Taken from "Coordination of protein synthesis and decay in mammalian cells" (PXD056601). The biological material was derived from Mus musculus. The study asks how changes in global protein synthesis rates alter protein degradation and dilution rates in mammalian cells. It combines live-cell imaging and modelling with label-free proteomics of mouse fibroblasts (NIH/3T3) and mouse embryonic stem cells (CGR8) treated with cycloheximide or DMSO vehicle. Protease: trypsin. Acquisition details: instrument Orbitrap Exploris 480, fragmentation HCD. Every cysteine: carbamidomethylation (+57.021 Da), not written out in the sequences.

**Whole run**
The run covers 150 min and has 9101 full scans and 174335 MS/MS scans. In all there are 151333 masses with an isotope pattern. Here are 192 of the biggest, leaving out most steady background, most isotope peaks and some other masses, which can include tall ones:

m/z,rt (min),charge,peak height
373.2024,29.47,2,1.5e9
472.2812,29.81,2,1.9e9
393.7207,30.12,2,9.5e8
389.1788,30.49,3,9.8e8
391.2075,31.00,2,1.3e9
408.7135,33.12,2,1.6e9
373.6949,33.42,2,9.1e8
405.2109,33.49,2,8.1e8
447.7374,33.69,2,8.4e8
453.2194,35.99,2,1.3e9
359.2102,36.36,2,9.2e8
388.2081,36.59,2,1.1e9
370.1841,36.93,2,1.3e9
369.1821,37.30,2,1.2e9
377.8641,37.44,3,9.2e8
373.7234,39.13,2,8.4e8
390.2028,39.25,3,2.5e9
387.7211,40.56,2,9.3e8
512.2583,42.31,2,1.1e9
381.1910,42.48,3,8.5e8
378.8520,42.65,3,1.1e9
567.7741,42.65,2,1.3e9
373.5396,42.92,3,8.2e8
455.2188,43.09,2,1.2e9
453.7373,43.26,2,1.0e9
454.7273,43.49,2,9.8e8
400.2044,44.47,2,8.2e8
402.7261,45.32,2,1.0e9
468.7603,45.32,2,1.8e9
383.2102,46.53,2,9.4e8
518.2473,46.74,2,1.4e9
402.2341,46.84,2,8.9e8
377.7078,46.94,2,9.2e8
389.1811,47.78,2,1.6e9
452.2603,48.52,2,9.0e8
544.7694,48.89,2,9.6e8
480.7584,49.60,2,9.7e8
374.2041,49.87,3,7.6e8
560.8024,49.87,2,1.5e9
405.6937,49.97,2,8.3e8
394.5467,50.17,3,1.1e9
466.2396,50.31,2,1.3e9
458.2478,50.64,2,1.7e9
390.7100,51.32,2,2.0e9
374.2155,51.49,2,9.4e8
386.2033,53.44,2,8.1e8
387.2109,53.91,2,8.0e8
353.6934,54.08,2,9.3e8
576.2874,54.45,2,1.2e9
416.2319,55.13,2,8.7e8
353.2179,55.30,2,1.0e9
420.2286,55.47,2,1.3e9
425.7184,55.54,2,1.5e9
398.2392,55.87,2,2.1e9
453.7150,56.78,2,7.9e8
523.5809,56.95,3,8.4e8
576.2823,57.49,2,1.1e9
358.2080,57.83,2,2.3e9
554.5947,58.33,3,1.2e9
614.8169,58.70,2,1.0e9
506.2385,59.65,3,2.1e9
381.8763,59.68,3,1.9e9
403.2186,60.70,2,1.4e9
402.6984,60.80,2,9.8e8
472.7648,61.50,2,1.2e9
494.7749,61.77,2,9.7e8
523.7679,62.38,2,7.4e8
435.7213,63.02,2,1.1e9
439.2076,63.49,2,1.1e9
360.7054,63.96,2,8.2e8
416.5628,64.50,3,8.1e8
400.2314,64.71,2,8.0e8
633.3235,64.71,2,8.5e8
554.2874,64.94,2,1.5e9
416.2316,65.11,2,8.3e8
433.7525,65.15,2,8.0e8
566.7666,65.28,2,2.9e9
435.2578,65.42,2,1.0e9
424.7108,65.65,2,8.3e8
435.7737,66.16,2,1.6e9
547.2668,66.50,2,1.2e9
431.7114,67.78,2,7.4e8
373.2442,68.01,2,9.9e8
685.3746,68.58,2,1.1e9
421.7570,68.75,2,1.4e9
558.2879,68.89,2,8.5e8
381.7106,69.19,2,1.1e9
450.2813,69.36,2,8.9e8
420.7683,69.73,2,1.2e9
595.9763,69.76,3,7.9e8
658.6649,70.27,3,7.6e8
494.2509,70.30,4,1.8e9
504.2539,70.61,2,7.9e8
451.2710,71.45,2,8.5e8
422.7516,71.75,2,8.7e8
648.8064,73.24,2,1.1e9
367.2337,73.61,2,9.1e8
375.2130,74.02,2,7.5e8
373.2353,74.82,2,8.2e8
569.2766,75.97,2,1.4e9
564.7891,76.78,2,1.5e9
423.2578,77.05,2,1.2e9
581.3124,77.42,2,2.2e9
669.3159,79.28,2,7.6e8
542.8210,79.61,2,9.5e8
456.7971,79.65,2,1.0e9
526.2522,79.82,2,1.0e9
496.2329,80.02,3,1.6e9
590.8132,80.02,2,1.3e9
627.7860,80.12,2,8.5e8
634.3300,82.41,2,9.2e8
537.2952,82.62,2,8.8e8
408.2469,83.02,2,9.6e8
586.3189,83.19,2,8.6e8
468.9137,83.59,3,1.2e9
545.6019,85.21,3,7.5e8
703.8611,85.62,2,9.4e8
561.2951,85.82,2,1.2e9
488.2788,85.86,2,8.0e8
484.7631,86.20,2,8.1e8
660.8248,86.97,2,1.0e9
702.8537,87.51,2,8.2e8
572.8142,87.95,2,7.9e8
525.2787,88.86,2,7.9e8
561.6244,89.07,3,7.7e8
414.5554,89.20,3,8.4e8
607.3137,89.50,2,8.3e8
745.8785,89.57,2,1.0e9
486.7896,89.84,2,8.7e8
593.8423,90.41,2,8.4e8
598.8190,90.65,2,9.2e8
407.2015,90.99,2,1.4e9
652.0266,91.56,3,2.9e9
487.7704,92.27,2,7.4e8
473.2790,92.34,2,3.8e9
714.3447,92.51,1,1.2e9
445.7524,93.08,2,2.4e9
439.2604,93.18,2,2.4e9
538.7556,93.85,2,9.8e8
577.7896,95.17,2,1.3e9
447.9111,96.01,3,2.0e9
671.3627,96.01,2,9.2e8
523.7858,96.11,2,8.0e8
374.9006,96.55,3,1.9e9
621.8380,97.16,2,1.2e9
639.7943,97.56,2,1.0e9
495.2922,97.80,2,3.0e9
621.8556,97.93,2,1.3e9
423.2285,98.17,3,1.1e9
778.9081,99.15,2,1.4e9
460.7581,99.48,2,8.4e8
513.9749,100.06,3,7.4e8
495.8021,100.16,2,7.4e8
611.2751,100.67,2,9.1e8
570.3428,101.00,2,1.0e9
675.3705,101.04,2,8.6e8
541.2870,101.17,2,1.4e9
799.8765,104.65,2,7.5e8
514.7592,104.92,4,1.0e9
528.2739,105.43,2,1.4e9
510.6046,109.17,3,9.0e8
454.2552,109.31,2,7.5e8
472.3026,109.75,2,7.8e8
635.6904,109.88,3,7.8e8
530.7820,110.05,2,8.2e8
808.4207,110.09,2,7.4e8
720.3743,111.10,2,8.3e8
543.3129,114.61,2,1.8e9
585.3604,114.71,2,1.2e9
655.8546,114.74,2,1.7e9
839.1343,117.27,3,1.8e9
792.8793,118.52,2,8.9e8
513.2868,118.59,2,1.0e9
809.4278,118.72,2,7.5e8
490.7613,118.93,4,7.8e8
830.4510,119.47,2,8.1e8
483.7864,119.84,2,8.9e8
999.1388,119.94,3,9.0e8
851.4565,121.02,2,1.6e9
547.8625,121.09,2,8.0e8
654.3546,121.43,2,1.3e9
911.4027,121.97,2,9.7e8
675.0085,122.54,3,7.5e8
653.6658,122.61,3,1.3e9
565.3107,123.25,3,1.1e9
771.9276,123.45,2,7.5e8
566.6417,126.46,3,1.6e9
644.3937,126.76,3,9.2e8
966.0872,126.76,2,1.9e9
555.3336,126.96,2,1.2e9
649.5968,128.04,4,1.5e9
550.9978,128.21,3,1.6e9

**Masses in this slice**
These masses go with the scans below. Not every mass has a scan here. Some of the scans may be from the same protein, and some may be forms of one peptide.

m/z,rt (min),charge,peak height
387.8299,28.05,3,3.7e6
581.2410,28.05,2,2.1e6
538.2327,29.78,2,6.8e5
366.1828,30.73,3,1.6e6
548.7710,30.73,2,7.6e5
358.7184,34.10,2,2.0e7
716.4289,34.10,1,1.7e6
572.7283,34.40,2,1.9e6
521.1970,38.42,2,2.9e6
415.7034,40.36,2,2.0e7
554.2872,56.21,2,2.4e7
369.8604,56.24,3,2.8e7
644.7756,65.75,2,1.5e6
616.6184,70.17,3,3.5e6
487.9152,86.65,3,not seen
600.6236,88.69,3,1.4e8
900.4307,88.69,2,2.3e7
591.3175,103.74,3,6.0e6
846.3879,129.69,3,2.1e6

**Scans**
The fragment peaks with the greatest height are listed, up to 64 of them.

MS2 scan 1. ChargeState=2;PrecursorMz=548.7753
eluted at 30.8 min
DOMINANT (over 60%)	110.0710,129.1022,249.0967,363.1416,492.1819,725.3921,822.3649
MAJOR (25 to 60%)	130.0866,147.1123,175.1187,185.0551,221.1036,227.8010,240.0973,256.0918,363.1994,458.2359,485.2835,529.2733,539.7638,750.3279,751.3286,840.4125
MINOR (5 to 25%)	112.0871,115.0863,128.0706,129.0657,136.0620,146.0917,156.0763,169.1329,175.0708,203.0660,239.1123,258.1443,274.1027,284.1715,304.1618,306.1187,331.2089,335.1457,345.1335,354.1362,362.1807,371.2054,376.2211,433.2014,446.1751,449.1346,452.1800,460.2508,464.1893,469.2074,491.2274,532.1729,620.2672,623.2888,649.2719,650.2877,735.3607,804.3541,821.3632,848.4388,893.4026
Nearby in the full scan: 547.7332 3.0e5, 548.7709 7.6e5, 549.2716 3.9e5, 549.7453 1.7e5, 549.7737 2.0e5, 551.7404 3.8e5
ID: QQDPVASSHK, 99%
Source protein: Glutathione S-transferase omega-1 (Gsto1, O09131)
Fragment assignments:
- 110.0710: imm(H)
- 129.1022: y(1)-H2O
- 130.0866: y(1)-NH3
- 147.1123: y(1)
- 239.1123: b(2)-H2O
- 240.0973: b(2)-NH3
- 258.1443: int. VAS
- 284.1715: y(2)
- 354.1362: b(3)-H2O
- 363.1994: y(7)++
- 371.2054: y(3)
- 452.1800: b(4)-NH3
- 458.2359: y(4)
- 469.2074: b(4)
- 529.2733: y(5)
- 539.7638: p-H2O++
- 725.3921: y(7)
- 840.4125: y(8)

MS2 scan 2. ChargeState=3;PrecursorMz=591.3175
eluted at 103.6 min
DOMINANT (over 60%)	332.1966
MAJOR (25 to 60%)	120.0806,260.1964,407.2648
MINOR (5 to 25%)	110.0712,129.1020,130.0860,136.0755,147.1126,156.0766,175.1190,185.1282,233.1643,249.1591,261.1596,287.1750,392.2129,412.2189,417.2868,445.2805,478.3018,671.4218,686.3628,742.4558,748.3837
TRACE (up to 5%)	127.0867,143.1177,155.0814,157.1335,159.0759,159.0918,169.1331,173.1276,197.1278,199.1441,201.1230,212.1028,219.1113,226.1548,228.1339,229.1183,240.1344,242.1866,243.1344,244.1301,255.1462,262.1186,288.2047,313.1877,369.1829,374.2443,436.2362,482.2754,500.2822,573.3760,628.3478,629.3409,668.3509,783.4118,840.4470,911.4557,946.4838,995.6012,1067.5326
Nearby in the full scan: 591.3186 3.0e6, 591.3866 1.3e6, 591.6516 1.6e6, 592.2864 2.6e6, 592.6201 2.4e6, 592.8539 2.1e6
ID: YIDKVEIAGPGFINVH, 98%
Source protein: Arginine--tRNA ligase, cytoplasmic (Rars1, Q9D0I9)
Fragment assignments:
- 110.0712: imm(H)
- 120.0806: imm(F)
- 136.0755: imm(Y)
- 156.0766: y(1)
- 212.1028: int. GPG
- 249.1591: a(2)
- 255.1462: y(2)
- 369.1829: y(3)
- 392.2129: y(7)++
- 482.2754: y(4)
- 628.3478: int. PGFINV
- 629.3409: y(5)
- 686.3628: y(6)
- 748.3837: b(6)
- 783.4118: y(7)
- 840.4470: y(8)
- 911.4557: y(9)

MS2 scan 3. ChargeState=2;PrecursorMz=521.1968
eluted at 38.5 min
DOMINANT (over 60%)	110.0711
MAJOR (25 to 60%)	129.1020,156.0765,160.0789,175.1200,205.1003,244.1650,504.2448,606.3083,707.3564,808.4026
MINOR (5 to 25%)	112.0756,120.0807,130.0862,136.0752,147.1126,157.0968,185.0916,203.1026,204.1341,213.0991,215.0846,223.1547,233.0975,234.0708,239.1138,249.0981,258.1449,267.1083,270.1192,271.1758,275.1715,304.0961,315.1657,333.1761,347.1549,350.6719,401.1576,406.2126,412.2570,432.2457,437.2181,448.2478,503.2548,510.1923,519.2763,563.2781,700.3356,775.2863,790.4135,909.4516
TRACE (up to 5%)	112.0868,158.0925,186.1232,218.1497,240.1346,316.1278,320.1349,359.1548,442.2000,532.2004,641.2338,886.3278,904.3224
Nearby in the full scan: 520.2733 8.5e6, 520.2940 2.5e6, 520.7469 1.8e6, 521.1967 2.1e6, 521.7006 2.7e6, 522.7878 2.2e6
ID: HEAGDMMGGH, 99%
Source protein: Cathepsin B (Ctsb, P10605)
Fragment assignments:
- 110.0711: imm(H)
- 156.0765: y(1)
- 213.0991: y(2)
- 239.1138: a(2)
- 249.0981: b(2)-H2O
- 267.1083: b(2)
- 270.1192: y(3)
- 304.0961: int. GDM
- 320.1349: b(3)-H2O
- 401.1576: y(4)
- 510.1923: b(5)
- 532.2004: y(5)
- 641.2338: b(6)
- 775.2863: y(8)
- 904.3224: y(9)

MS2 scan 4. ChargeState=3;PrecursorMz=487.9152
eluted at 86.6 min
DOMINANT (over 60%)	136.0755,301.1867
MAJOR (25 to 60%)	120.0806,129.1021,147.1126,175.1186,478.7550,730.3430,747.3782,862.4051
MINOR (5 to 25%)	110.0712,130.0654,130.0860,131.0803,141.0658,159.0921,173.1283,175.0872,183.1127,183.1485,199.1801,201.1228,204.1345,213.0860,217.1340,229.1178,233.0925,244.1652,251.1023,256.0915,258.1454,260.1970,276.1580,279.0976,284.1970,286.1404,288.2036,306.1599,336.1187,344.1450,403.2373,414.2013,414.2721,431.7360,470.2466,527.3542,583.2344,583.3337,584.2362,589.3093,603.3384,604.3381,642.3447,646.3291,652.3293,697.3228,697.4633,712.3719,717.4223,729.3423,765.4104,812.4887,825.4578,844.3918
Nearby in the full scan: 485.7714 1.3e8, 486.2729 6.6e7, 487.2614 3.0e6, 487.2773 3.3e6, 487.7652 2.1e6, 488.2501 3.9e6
ID: GTDYSILEIHTGR, 99%
Source protein: FAT atypical cadherin 1 (Fat1, A0A1L1SQU7)
Fragment assignments:
- 110.0712: imm(H)
- 131.0803: a(2)
- 136.0755: imm(Y)
- 141.0658: b(2)-H2O
- 175.1186: y(1)
- 256.0915: b(3)-H2O
- 470.2466: y(4)
- 583.3337: y(5)
- 652.3293: y(11)++
- 712.3719: y(6)
- 825.4578: y(7)
Probably mixed in: YDGIILPGK, charge 2, m/z 488.28; its peaks: y(1) 147.1126, y(2) 204.1345, b(2) 279.0976, y(3) 301.1867, b(3) 336.1187, y(4) 414.2721, y(5) 527.3542, y(7) 697.4633, y(8) 812.4887

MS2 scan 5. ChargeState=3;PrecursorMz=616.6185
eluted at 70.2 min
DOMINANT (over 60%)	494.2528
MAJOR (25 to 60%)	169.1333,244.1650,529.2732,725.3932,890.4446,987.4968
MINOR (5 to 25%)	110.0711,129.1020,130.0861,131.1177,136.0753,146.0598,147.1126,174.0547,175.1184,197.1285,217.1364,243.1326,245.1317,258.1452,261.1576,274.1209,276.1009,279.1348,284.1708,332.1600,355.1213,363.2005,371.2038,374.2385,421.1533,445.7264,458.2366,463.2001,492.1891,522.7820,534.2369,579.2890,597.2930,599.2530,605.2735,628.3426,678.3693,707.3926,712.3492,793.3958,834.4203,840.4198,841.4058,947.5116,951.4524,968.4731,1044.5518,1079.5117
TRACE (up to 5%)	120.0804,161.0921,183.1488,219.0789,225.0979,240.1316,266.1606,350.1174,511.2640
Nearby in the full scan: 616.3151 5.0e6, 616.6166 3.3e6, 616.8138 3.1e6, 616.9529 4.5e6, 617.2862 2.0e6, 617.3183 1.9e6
Against scan 1, the neutral mass is about 751.30 Da heavier. Shared peaks include scan 1's y(1), y(2), y(3), y(4), y(5), y(7), y(7)++ and y(8).
ID: LW[Dioxidation]MAAM[Oxidation]QQDPVASSHK, 85% or none of these, 15%
Source protein: Glutathione S-transferase omega-1 (Gsto1, O09131)
Fragment assignments:
- 110.0711: imm(H)
- 129.1020: y(1)-H2O
- 130.0861: y(1)-NH3
- 147.1126: y(1)
- 240.1316: int. VAS-H2O
- 258.1452: int. VAS
- 266.1606: y(2)-H2O
- 274.1209: int. MAA
- 284.1708: y(2)
- 332.1600: b(2)
- 363.2005: y(7)++
- 371.2038: y(3)
- 421.1533: int. W[Dioxidation]MA
- 458.2366: y(4)
- 463.2001: b(3)
- 492.1891: int. W[Dioxidation]MAA
- 511.2640: y(5)-H2O
- 529.2732: y(5)
- 534.2369: b(4)
- 579.2890: int. PVASSH
- 605.2735: b(5)
- 628.3426: y(6)
- 725.3932: y(7)
- 840.4198: y(8)
- 951.4524: y(9)-NH3
- 968.4731: y(9)
- 1079.5117: y(10)-NH3

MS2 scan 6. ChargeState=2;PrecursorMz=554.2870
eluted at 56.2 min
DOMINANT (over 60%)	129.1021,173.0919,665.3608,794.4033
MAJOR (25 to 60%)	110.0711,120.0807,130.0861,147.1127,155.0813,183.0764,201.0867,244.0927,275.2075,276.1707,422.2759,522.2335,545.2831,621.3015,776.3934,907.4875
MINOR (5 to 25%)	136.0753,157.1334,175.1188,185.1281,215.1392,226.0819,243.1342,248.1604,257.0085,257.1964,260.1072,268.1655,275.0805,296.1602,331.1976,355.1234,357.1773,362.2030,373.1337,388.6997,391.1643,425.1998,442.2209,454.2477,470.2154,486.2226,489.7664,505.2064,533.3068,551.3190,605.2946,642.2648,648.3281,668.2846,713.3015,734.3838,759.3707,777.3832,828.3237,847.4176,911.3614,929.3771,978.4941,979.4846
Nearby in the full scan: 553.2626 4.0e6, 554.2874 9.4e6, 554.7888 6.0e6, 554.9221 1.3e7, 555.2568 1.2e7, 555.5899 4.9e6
ID: EALENEFKK, 99%
Source protein: Glutathione S-transferase omega-1 (Gsto1, O09131)
Fragment assignments:
- 120.0807: imm(F)
- 129.1021: y(1)-H2O
- 130.0861: y(1)-NH3
- 147.1127: y(1)
- 157.1334: int. AL-CO
- 173.0919: a(2)
- 183.0764: b(2)-H2O
- 185.1281: int. AL
- 201.0867: b(2)
- 215.1392: int. LE-CO
- 226.0819: int. EN-H2O
- 243.1342: int. LE
- 244.0927: int. EN
- 257.1964: y(2)-H2O
- 275.2075: y(2)
- 276.1707: int. FK
- 296.1602: b(3)-H2O
- 355.1234: int. ENE-H2O
- 357.1773: int. LEN
- 373.1337: int. ENE
- 388.6997: y(6)-H2O++
- 422.2759: y(3)
- 425.1998: b(4)-H2O
- 454.2477: y(7)++
- 486.2226: int. LENE
- 489.7664: y(8)++
- 533.3068: y(4)-H2O
- 545.2831: p-H2O++
- 551.3190: y(4)
- 648.3281: y(5)-NH3
- 665.3608: y(5)
- 668.2846: b(6)-H2O
- 776.3934: y(6)-H2O
- 777.3832: y(6)-NH3
- 794.4033: y(6)
- 907.4875: y(7)

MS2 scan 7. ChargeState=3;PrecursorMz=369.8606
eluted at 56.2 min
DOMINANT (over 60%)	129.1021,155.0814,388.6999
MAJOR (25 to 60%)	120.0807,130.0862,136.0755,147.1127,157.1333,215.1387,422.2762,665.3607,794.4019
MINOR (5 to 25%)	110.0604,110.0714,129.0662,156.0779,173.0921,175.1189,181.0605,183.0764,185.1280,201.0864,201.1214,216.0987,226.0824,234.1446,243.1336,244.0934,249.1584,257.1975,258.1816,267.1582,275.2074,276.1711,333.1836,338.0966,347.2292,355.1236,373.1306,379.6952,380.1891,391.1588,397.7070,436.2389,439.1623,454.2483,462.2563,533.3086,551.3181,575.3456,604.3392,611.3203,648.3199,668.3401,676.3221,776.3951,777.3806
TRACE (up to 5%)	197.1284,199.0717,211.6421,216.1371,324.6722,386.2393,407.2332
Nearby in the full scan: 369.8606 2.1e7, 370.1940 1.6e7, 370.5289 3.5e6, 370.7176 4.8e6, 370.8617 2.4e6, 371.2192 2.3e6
The same neutral mass as scan 6, in a different charge state and at about the same time. Recurring here: scan 6's b(2), y(1), y(2), y(3), y(4), y(5), y(6) and y(7)++.
ID: EALENEFKK, 99%
Source protein: Glutathione S-transferase omega-1 (Gsto1, O09131)
Fragment assignments:
- 120.0807: imm(F)
- 129.1021: y(1)-H2O
- 130.0862: y(1)-NH3
- 147.1127: y(1)
- 157.1333: int. AL-CO
- 173.0921: a(2)
- 183.0764: b(2)-H2O
- 185.1280: int. AL
- 201.0864: b(2)
- 211.6421: y(3)++
- 215.1387: int. LE-CO
- 216.0987: int. EN-CO
- 226.0824: int. EN-H2O
- 243.1336: int. LE
- 244.0934: int. EN
- 257.1975: y(2)-H2O
- 258.1816: y(2)-NH3
- 267.1582: y(4)-H2O++
- 275.2074: y(2)
- 276.1711: int. FK
- 324.6722: y(5)-NH3++
- 333.1836: y(5)++
- 388.6999: y(6)-H2O++
- 391.1588: int. NEF
- 397.7070: y(6)++
- 422.2762: y(3)
- 454.2483: y(7)++
- 533.3086: y(4)-H2O
- 551.3181: y(4)
- 665.3607: y(5)
- 776.3951: y(6)-H2O
- 777.3806: y(6)-NH3
- 794.4019: y(6)

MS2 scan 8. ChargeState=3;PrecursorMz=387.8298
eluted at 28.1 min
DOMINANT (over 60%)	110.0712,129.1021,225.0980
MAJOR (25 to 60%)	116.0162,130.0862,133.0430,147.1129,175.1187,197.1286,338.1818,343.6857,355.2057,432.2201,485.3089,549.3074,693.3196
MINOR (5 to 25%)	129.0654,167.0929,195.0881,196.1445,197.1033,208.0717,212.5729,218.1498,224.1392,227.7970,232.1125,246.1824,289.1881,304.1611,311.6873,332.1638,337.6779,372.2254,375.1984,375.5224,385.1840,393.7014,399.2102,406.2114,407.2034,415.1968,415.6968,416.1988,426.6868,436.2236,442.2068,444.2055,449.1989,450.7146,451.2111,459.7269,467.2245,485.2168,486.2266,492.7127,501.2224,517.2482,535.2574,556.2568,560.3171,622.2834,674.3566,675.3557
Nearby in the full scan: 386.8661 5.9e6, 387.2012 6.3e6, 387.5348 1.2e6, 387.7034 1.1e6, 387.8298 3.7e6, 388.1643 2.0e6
ID: CNGHASECVK, 99%
Source protein: Laminin subunit gamma-1 (Lamc1, P02468)
Fragment assignments:
- 110.0712: imm(H)
- 129.1021: y(1)-H2O
- 130.0862: y(1)-NH3
- 133.0430: a(1)
- 147.1129: y(1)
- 246.1824: y(2)
- 406.2114: y(3)
- 415.6968: y(7)++
- 444.2055: y(8)++
- 492.7127: y(9)-NH3++
- 501.2224: y(9)++
- 517.2482: y(4)-H2O
- 535.2574: y(4)
- 622.2834: y(5)
- 693.3196: y(6)
Probably mixed in: SHIM[Oxidation]AAK, charge 2, m/z 387.20; its peaks: y(2) 218.1498, b(2) 225.0980, y(3) 289.1881, b(3) 338.1818, y(4) 436.2236, b(4) 485.2168, y(5) 549.3074, b(5) 556.2568

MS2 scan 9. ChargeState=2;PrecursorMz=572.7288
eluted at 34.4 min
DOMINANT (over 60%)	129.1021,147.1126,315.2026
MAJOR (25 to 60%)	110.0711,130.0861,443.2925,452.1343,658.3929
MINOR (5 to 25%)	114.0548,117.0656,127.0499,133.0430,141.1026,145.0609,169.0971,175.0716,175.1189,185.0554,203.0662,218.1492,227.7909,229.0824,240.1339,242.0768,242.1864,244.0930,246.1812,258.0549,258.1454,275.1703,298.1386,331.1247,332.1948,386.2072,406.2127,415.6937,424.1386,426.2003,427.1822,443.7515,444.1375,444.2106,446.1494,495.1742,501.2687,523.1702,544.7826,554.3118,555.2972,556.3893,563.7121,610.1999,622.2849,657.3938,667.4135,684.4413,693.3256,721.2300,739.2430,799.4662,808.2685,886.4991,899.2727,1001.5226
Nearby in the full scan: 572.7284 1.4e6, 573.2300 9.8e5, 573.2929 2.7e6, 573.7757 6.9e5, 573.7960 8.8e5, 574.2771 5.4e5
Compared with scan 8, the neutral mass is about 17.02 Da lighter. Recurring here: scan 8's y(1), y(2), y(3), y(5), y(6), y(7)++ and y(8)++.
ID: CN[Ammonia-loss]GHASECVK, 90%
Source protein: Laminin subunit gamma-1 (Lamc1, P02468)
Fragment assignments:
- 110.0711: imm(H)
- 129.1021: y(1)-H2O
- 130.0861: y(1)-NH3
- 133.0430: a(1)
- 147.1126: y(1)
- 246.1812: y(2)
- 258.0549: b(2)
- 406.2127: y(3)
- 415.6937: y(7)++
- 424.1386: a(4)
- 444.2106: y(8)++
- 452.1343: b(4)
- 495.1742: a(5)
- 523.1702: b(5)
- 610.1999: b(6)
- 622.2849: y(5)
- 693.3256: y(6)
- 721.2300: b(7)-H2O
- 739.2430: b(7)
- 899.2727: b(8)

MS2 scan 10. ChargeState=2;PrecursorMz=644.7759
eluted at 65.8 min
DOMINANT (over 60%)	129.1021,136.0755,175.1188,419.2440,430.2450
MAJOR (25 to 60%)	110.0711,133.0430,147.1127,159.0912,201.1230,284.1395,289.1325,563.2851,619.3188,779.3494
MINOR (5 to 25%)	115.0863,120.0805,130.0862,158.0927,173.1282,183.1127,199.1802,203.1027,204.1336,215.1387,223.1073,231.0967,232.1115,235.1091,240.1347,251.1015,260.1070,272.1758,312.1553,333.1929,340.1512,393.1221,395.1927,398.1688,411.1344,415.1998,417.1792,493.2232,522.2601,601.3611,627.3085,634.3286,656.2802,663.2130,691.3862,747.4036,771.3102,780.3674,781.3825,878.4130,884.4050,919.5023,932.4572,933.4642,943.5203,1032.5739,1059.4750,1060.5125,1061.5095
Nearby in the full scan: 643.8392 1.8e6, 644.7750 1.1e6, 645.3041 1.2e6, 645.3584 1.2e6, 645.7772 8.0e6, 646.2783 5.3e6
ID: YSCVCPGGGFGK, 99%
Source protein: FAT atypical cadherin 1 (Fat1, A0A1L1SQU7)
Fragment assignments:
- 120.0805: imm(F)
- 129.1021: y(1)-H2O
- 130.0862: y(1)-NH3
- 133.0430: imm(C(cam))
- 136.0755: imm(Y)
- 147.1127: y(1)
- 204.1336: y(2)
- 223.1073: a(2)
- 251.1015: b(2)
- 333.1929: y(3)-H2O
- 393.1221: b(3)-H2O
- 411.1344: b(3)
- 522.2601: y(6)
- 619.3188: y(7)
- 779.3494: y(8)
- 878.4130: y(9)

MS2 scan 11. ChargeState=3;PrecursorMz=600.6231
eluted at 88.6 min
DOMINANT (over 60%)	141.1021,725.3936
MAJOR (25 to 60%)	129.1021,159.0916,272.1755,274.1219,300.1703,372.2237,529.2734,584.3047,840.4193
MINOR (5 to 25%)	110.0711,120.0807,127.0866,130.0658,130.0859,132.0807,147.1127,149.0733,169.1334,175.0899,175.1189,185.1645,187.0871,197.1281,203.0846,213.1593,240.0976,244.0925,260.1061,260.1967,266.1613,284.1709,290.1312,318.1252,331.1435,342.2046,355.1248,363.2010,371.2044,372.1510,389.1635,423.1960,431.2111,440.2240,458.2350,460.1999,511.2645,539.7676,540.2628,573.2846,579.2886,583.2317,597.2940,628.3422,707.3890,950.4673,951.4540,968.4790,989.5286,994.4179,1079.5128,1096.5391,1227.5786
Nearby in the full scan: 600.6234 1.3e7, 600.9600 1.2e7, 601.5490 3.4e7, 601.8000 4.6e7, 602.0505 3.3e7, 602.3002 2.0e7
Relative to scan 1, the neutral mass is about 703.31 Da heavier. Shared peaks include scan 1's y(1), y(2), y(3), y(4), y(5), y(7), y(7)++ and y(8).
ID: LWMAAMQQDPVASSHK, 99%
Source protein: Glutathione S-transferase omega-1 (Gsto1, O09131)
Fragment assignments:
- 110.0711: imm(H)
- 129.1021: y(1)-H2O
- 130.0859: y(1)-NH3
- 147.1127: y(1)
- 159.0916: imm(W)
- 169.1334: int. PV-CO
- 175.0899: int. MA-CO
- 197.1281: int. PV
- 203.0846: int. MA
- 244.0925: int. QD
- 260.1061: int. MQ
- 266.1613: y(2)-H2O
- 272.1755: a(2)
- 274.1219: int. MAA
- 284.1709: y(2)
- 290.1312: int. WM-CO
- 300.1703: b(2)
- 318.1252: int. WM
- 331.1435: int. AMQ
- 363.2010: y(7)++
- 371.2044: y(3)
- 372.1510: int. QQD
- 389.1635: int. WMA
- 431.2111: b(3)
- 440.2240: y(4)-H2O
- 458.2350: y(4)
- 460.1999: int. WMAA
- 511.2645: y(5)-H2O
- 529.2734: y(5)
- 539.7676: y(10)-H2O++
- 540.2628: y(10)-NH3++
- 573.2846: b(5)
- 579.2886: int. PVASSH
- 628.3422: y(6)
- 707.3890: y(7)-H2O
- 725.3936: y(7)
- 840.4193: y(8)
- 950.4673: y(9)-H2O
- 951.4540: y(9)-NH3
- 968.4790: y(9)
- 1079.5128: y(10)-NH3
- 1096.5391: y(10)
- 1227.5786: y(11)

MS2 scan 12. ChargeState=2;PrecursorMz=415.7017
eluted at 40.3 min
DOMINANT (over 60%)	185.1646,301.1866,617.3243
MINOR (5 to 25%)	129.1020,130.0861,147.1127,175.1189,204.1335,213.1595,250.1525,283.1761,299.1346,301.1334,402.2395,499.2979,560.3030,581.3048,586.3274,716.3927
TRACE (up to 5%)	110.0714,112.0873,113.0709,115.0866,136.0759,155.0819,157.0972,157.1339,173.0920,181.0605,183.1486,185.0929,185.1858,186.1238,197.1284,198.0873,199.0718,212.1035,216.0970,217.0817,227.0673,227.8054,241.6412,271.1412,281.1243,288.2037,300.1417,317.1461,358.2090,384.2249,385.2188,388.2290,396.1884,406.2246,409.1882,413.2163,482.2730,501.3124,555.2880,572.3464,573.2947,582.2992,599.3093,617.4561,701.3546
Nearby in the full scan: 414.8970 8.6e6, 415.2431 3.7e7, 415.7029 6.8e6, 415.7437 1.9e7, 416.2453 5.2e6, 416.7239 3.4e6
ID: EDSPNLR, 99%
Source protein: Glutathione S-transferase omega-1 (Gsto1, O09131)
Fragment assignments:
- 112.0873: imm(R-NH3)
- 175.1189: y(1)
- 217.0817: a(2)
- 227.0673: b(2)-H2O
- 241.6412: y(4)-NH3++
- 250.1525: y(4)++
- 288.2037: y(2)
- 385.2188: y(3)-NH3
- 402.2395: y(3)
- 482.2730: y(4)-NH3
- 499.2979: y(4)
- 586.3274: y(5)
- 701.3546: y(6)
Probably mixed in: LVGGTTPGK, charge 2, m/z 415.24; its peaks: y(1) 147.1127, y(2) 204.1335, b(2) 213.1595, y(3) 301.1866, y(6) 560.3030, y(7) 617.3243, y(8) 716.3927

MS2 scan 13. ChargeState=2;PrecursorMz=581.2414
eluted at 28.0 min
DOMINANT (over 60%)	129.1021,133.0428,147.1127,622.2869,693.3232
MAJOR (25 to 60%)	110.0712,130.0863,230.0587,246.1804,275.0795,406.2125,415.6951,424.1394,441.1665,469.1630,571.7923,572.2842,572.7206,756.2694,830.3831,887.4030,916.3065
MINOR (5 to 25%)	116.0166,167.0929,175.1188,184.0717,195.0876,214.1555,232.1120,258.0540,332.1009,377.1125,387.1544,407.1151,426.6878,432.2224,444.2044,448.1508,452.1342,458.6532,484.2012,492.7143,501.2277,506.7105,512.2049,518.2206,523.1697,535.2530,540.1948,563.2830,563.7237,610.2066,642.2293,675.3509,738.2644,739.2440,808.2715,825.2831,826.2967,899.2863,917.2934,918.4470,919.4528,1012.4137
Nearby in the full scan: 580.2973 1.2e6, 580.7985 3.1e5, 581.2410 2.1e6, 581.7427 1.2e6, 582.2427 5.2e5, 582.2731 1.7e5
Same neutral mass as scan 8, in a different charge state and at about the same time. Recurring here: scan 8's y(2), y(3), y(4), y(5), y(6), y(7)++, y(8)++ and y(9)++.
ID: CNGHASECVK, 99%
Source protein: Laminin subunit gamma-1 (Lamc1, P02468)
Fragment assignments:
- 110.0712: imm(H)
- 129.1021: y(1)-H2O
- 130.0863: y(1)-NH3
- 133.0428: a(1)
- 147.1127: y(1)
- 167.0929: int. GH-CO
- 195.0876: int. GH
- 246.1804: y(2)
- 258.0540: b(2)-NH3
- 275.0795: b(2)
- 332.1009: b(3)
- 377.1125: int. SEC
- 406.2125: y(3)
- 415.6951: y(7)++
- 441.1665: a(4)
- 444.2044: y(8)++
- 448.1508: int. ASEC
- 452.1342: b(4)-NH3
- 458.6532: b(8)++
- 469.1630: b(4)
- 492.7143: y(9)-NH3++
- 501.2277: y(9)++
- 512.2049: a(5)
- 518.2206: y(4)-NH3
- 523.1697: b(5)-NH3
- 535.2530: y(4)
- 540.1948: b(5)
- 572.7206: p-NH3++
- 610.2066: b(6)-NH3
- 622.2869: y(5)
- 693.3232: y(6)
- 738.2644: b(7)-H2O
- 739.2440: b(7)-NH3
- 756.2694: b(7)
- 830.3831: y(7)
- 887.4030: y(8)
- 899.2863: b(8)-NH3
- 916.3065: b(8)

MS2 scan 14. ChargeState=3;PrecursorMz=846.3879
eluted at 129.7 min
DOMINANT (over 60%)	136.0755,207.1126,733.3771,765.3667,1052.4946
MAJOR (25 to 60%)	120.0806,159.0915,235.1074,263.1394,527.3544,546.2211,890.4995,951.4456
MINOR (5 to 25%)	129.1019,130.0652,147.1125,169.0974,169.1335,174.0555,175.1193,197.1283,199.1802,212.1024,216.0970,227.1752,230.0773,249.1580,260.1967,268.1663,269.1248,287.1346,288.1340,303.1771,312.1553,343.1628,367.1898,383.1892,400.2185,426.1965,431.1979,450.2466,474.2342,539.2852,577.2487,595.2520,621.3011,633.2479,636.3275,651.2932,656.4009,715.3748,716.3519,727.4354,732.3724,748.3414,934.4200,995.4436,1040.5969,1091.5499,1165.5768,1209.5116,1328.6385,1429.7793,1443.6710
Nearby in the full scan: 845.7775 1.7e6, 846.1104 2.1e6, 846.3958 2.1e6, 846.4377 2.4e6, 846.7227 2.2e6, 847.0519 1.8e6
ID: SFLGGDSPSM[Oxidation]VDYLTW[Dioxidation]PWFQR, 80% or SFLGGDSPSM[Oxidation]VDYLTWPW[Dioxidation]FQR, 10%
Source protein: Glutathione S-transferase omega-1 (Gsto1, O09131)
Fragment assignments for the first candidate:
- 120.0806: imm(F)
- 136.0755: imm(Y)
- 159.0915: imm(W)
- 175.1193: y(1)
- 207.1126: a(2)
- 230.0773: int. GGD
- 235.1074: b(2)
- 303.1771: y(2)
- 343.1628: int. LGGD
- 367.1898: y(5)++
- 431.1979: int. PSM[Oxidation]V
- 450.2466: y(3)
- 546.2211: int. PSM[Oxidation]VD
- 636.3275: y(4)
- 716.3519: y(5)-NH3
- 733.3771: y(5)
- 934.4200: y(6)-NH3
- 951.4456: y(6)
- 1052.4946: y(7)
- 1165.5768: y(8)
- 1209.5116: b(12)
- 1328.6385: y(9)
- 1443.6710: y(10)

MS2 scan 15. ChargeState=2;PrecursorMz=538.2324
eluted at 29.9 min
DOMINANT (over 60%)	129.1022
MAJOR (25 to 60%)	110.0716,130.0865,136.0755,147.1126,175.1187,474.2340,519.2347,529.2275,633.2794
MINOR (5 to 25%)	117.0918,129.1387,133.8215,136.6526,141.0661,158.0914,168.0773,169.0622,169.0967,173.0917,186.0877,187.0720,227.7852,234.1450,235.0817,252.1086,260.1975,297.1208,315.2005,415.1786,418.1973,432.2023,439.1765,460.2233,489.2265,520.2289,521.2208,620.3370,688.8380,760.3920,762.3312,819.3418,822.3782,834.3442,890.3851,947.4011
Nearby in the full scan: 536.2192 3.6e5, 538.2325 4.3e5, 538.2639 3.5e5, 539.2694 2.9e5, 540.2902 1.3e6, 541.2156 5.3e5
ID: QGAGENSPCR, 99%
Source protein: FAT atypical cadherin 1 (Fat1, A0A1L1SQU7)
Fragment assignments:
- 158.0914: a(2)
- 168.0773: b(2)-H2O
- 169.0622: b(2)-NH3
- 175.1187: y(1)
- 186.0877: b(2)
- 297.1208: b(4)-NH3
- 415.1786: y(3)-NH3
- 432.2023: y(3)
- 519.2347: y(4)
- 529.2275: p-H2O++
- 633.2794: y(5)
- 819.3418: y(7)
- 890.3851: y(8)
- 947.4011: y(9)

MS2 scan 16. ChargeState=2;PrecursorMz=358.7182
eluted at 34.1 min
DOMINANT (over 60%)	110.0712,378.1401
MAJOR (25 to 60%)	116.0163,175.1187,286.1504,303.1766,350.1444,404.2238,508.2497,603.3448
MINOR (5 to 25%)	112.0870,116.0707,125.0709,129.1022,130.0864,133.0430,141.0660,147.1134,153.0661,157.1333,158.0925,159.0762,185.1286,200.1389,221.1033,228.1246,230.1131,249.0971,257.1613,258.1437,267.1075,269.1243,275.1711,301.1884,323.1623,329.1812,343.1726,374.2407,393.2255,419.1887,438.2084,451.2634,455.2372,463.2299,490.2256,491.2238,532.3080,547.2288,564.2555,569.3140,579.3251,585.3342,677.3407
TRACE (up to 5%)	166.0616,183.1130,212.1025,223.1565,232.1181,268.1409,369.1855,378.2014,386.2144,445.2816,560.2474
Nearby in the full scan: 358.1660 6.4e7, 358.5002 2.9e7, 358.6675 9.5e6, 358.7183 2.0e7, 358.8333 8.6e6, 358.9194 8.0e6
ID: IASAVQK, 90%
Source protein: Laminin subunit gamma-1 (Lamc1, P02468)
Fragment assignments:
- 129.1022: y(1)-H2O
- 130.0864: y(1)-NH3
- 147.1134: y(1)
- 157.1333: a(2)
- 185.1286: b(2)
- 257.1613: y(2)-H2O
- 258.1437: y(2)-NH3
- 275.1711: y(2)
- 374.2407: y(3)
- 445.2816: y(4)
- 532.3080: y(5)
- 585.3342: y(6)-H2O
- 603.3448: y(6)

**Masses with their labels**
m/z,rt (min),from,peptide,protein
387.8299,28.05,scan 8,CNGHASECVK,Lamc1
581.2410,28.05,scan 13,CNGHASECVK,Lamc1
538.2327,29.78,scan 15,QGAGENSPCR,Fat1
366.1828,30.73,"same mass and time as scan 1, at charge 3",QQDPVASSHK,Gsto1
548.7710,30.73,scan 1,QQDPVASSHK,Gsto1
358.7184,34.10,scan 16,IASAVQK,Lamc1
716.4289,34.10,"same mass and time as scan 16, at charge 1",IASAVQK,Lamc1
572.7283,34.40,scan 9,CN[Ammonia-loss]GHASECVK,Lamc1
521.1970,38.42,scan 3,HEAGDMMGGH,Ctsb
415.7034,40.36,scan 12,EDSPNLR,Gsto1
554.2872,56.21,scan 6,EALENEFKK,Gsto1
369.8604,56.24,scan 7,EALENEFKK,Gsto1
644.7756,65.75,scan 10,YSCVCPGGGFGK,Fat1
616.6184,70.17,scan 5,LW[Dioxidation]MAAM[Oxidation]QQDPVASSHK,Gsto1
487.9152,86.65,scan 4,GTDYSILEIHTGR,Fat1
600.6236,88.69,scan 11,LWMAAMQQDPVASSHK,Gsto1
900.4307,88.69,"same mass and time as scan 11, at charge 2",LWMAAMQQDPVASSHK,Gsto1
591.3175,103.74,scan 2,YIDKVEIAGPGFINVH,Rars1
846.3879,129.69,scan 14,SFLGGDSPSM[Oxidation]VDYLTW[Dioxidation]PWFQR (site uncertain),Gsto1

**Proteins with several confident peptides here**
- Scans 1, 5, 6, 7, 11, 12 and 14: 5 peptides of Glutathione S-transferase omega-1 (Gsto1, O09131). These scans cover residues 137-152, 162-182 and 200-215 of its 240 residues.
- Scans 4, 10 and 15: 3 peptides of FAT atypical cadherin 1 (Fat1, A0A1L1SQU7). These scans cover residues 3839-3850, 3898-3910 and 4561-4570 of its 4645 residues.
- Scans 8, 9, 13 and 16: 2 peptides of Laminin subunit gamma-1 (Lamc1, P02468). These scans cover residues 286-295 and 1430-1436 of its 1607 residues.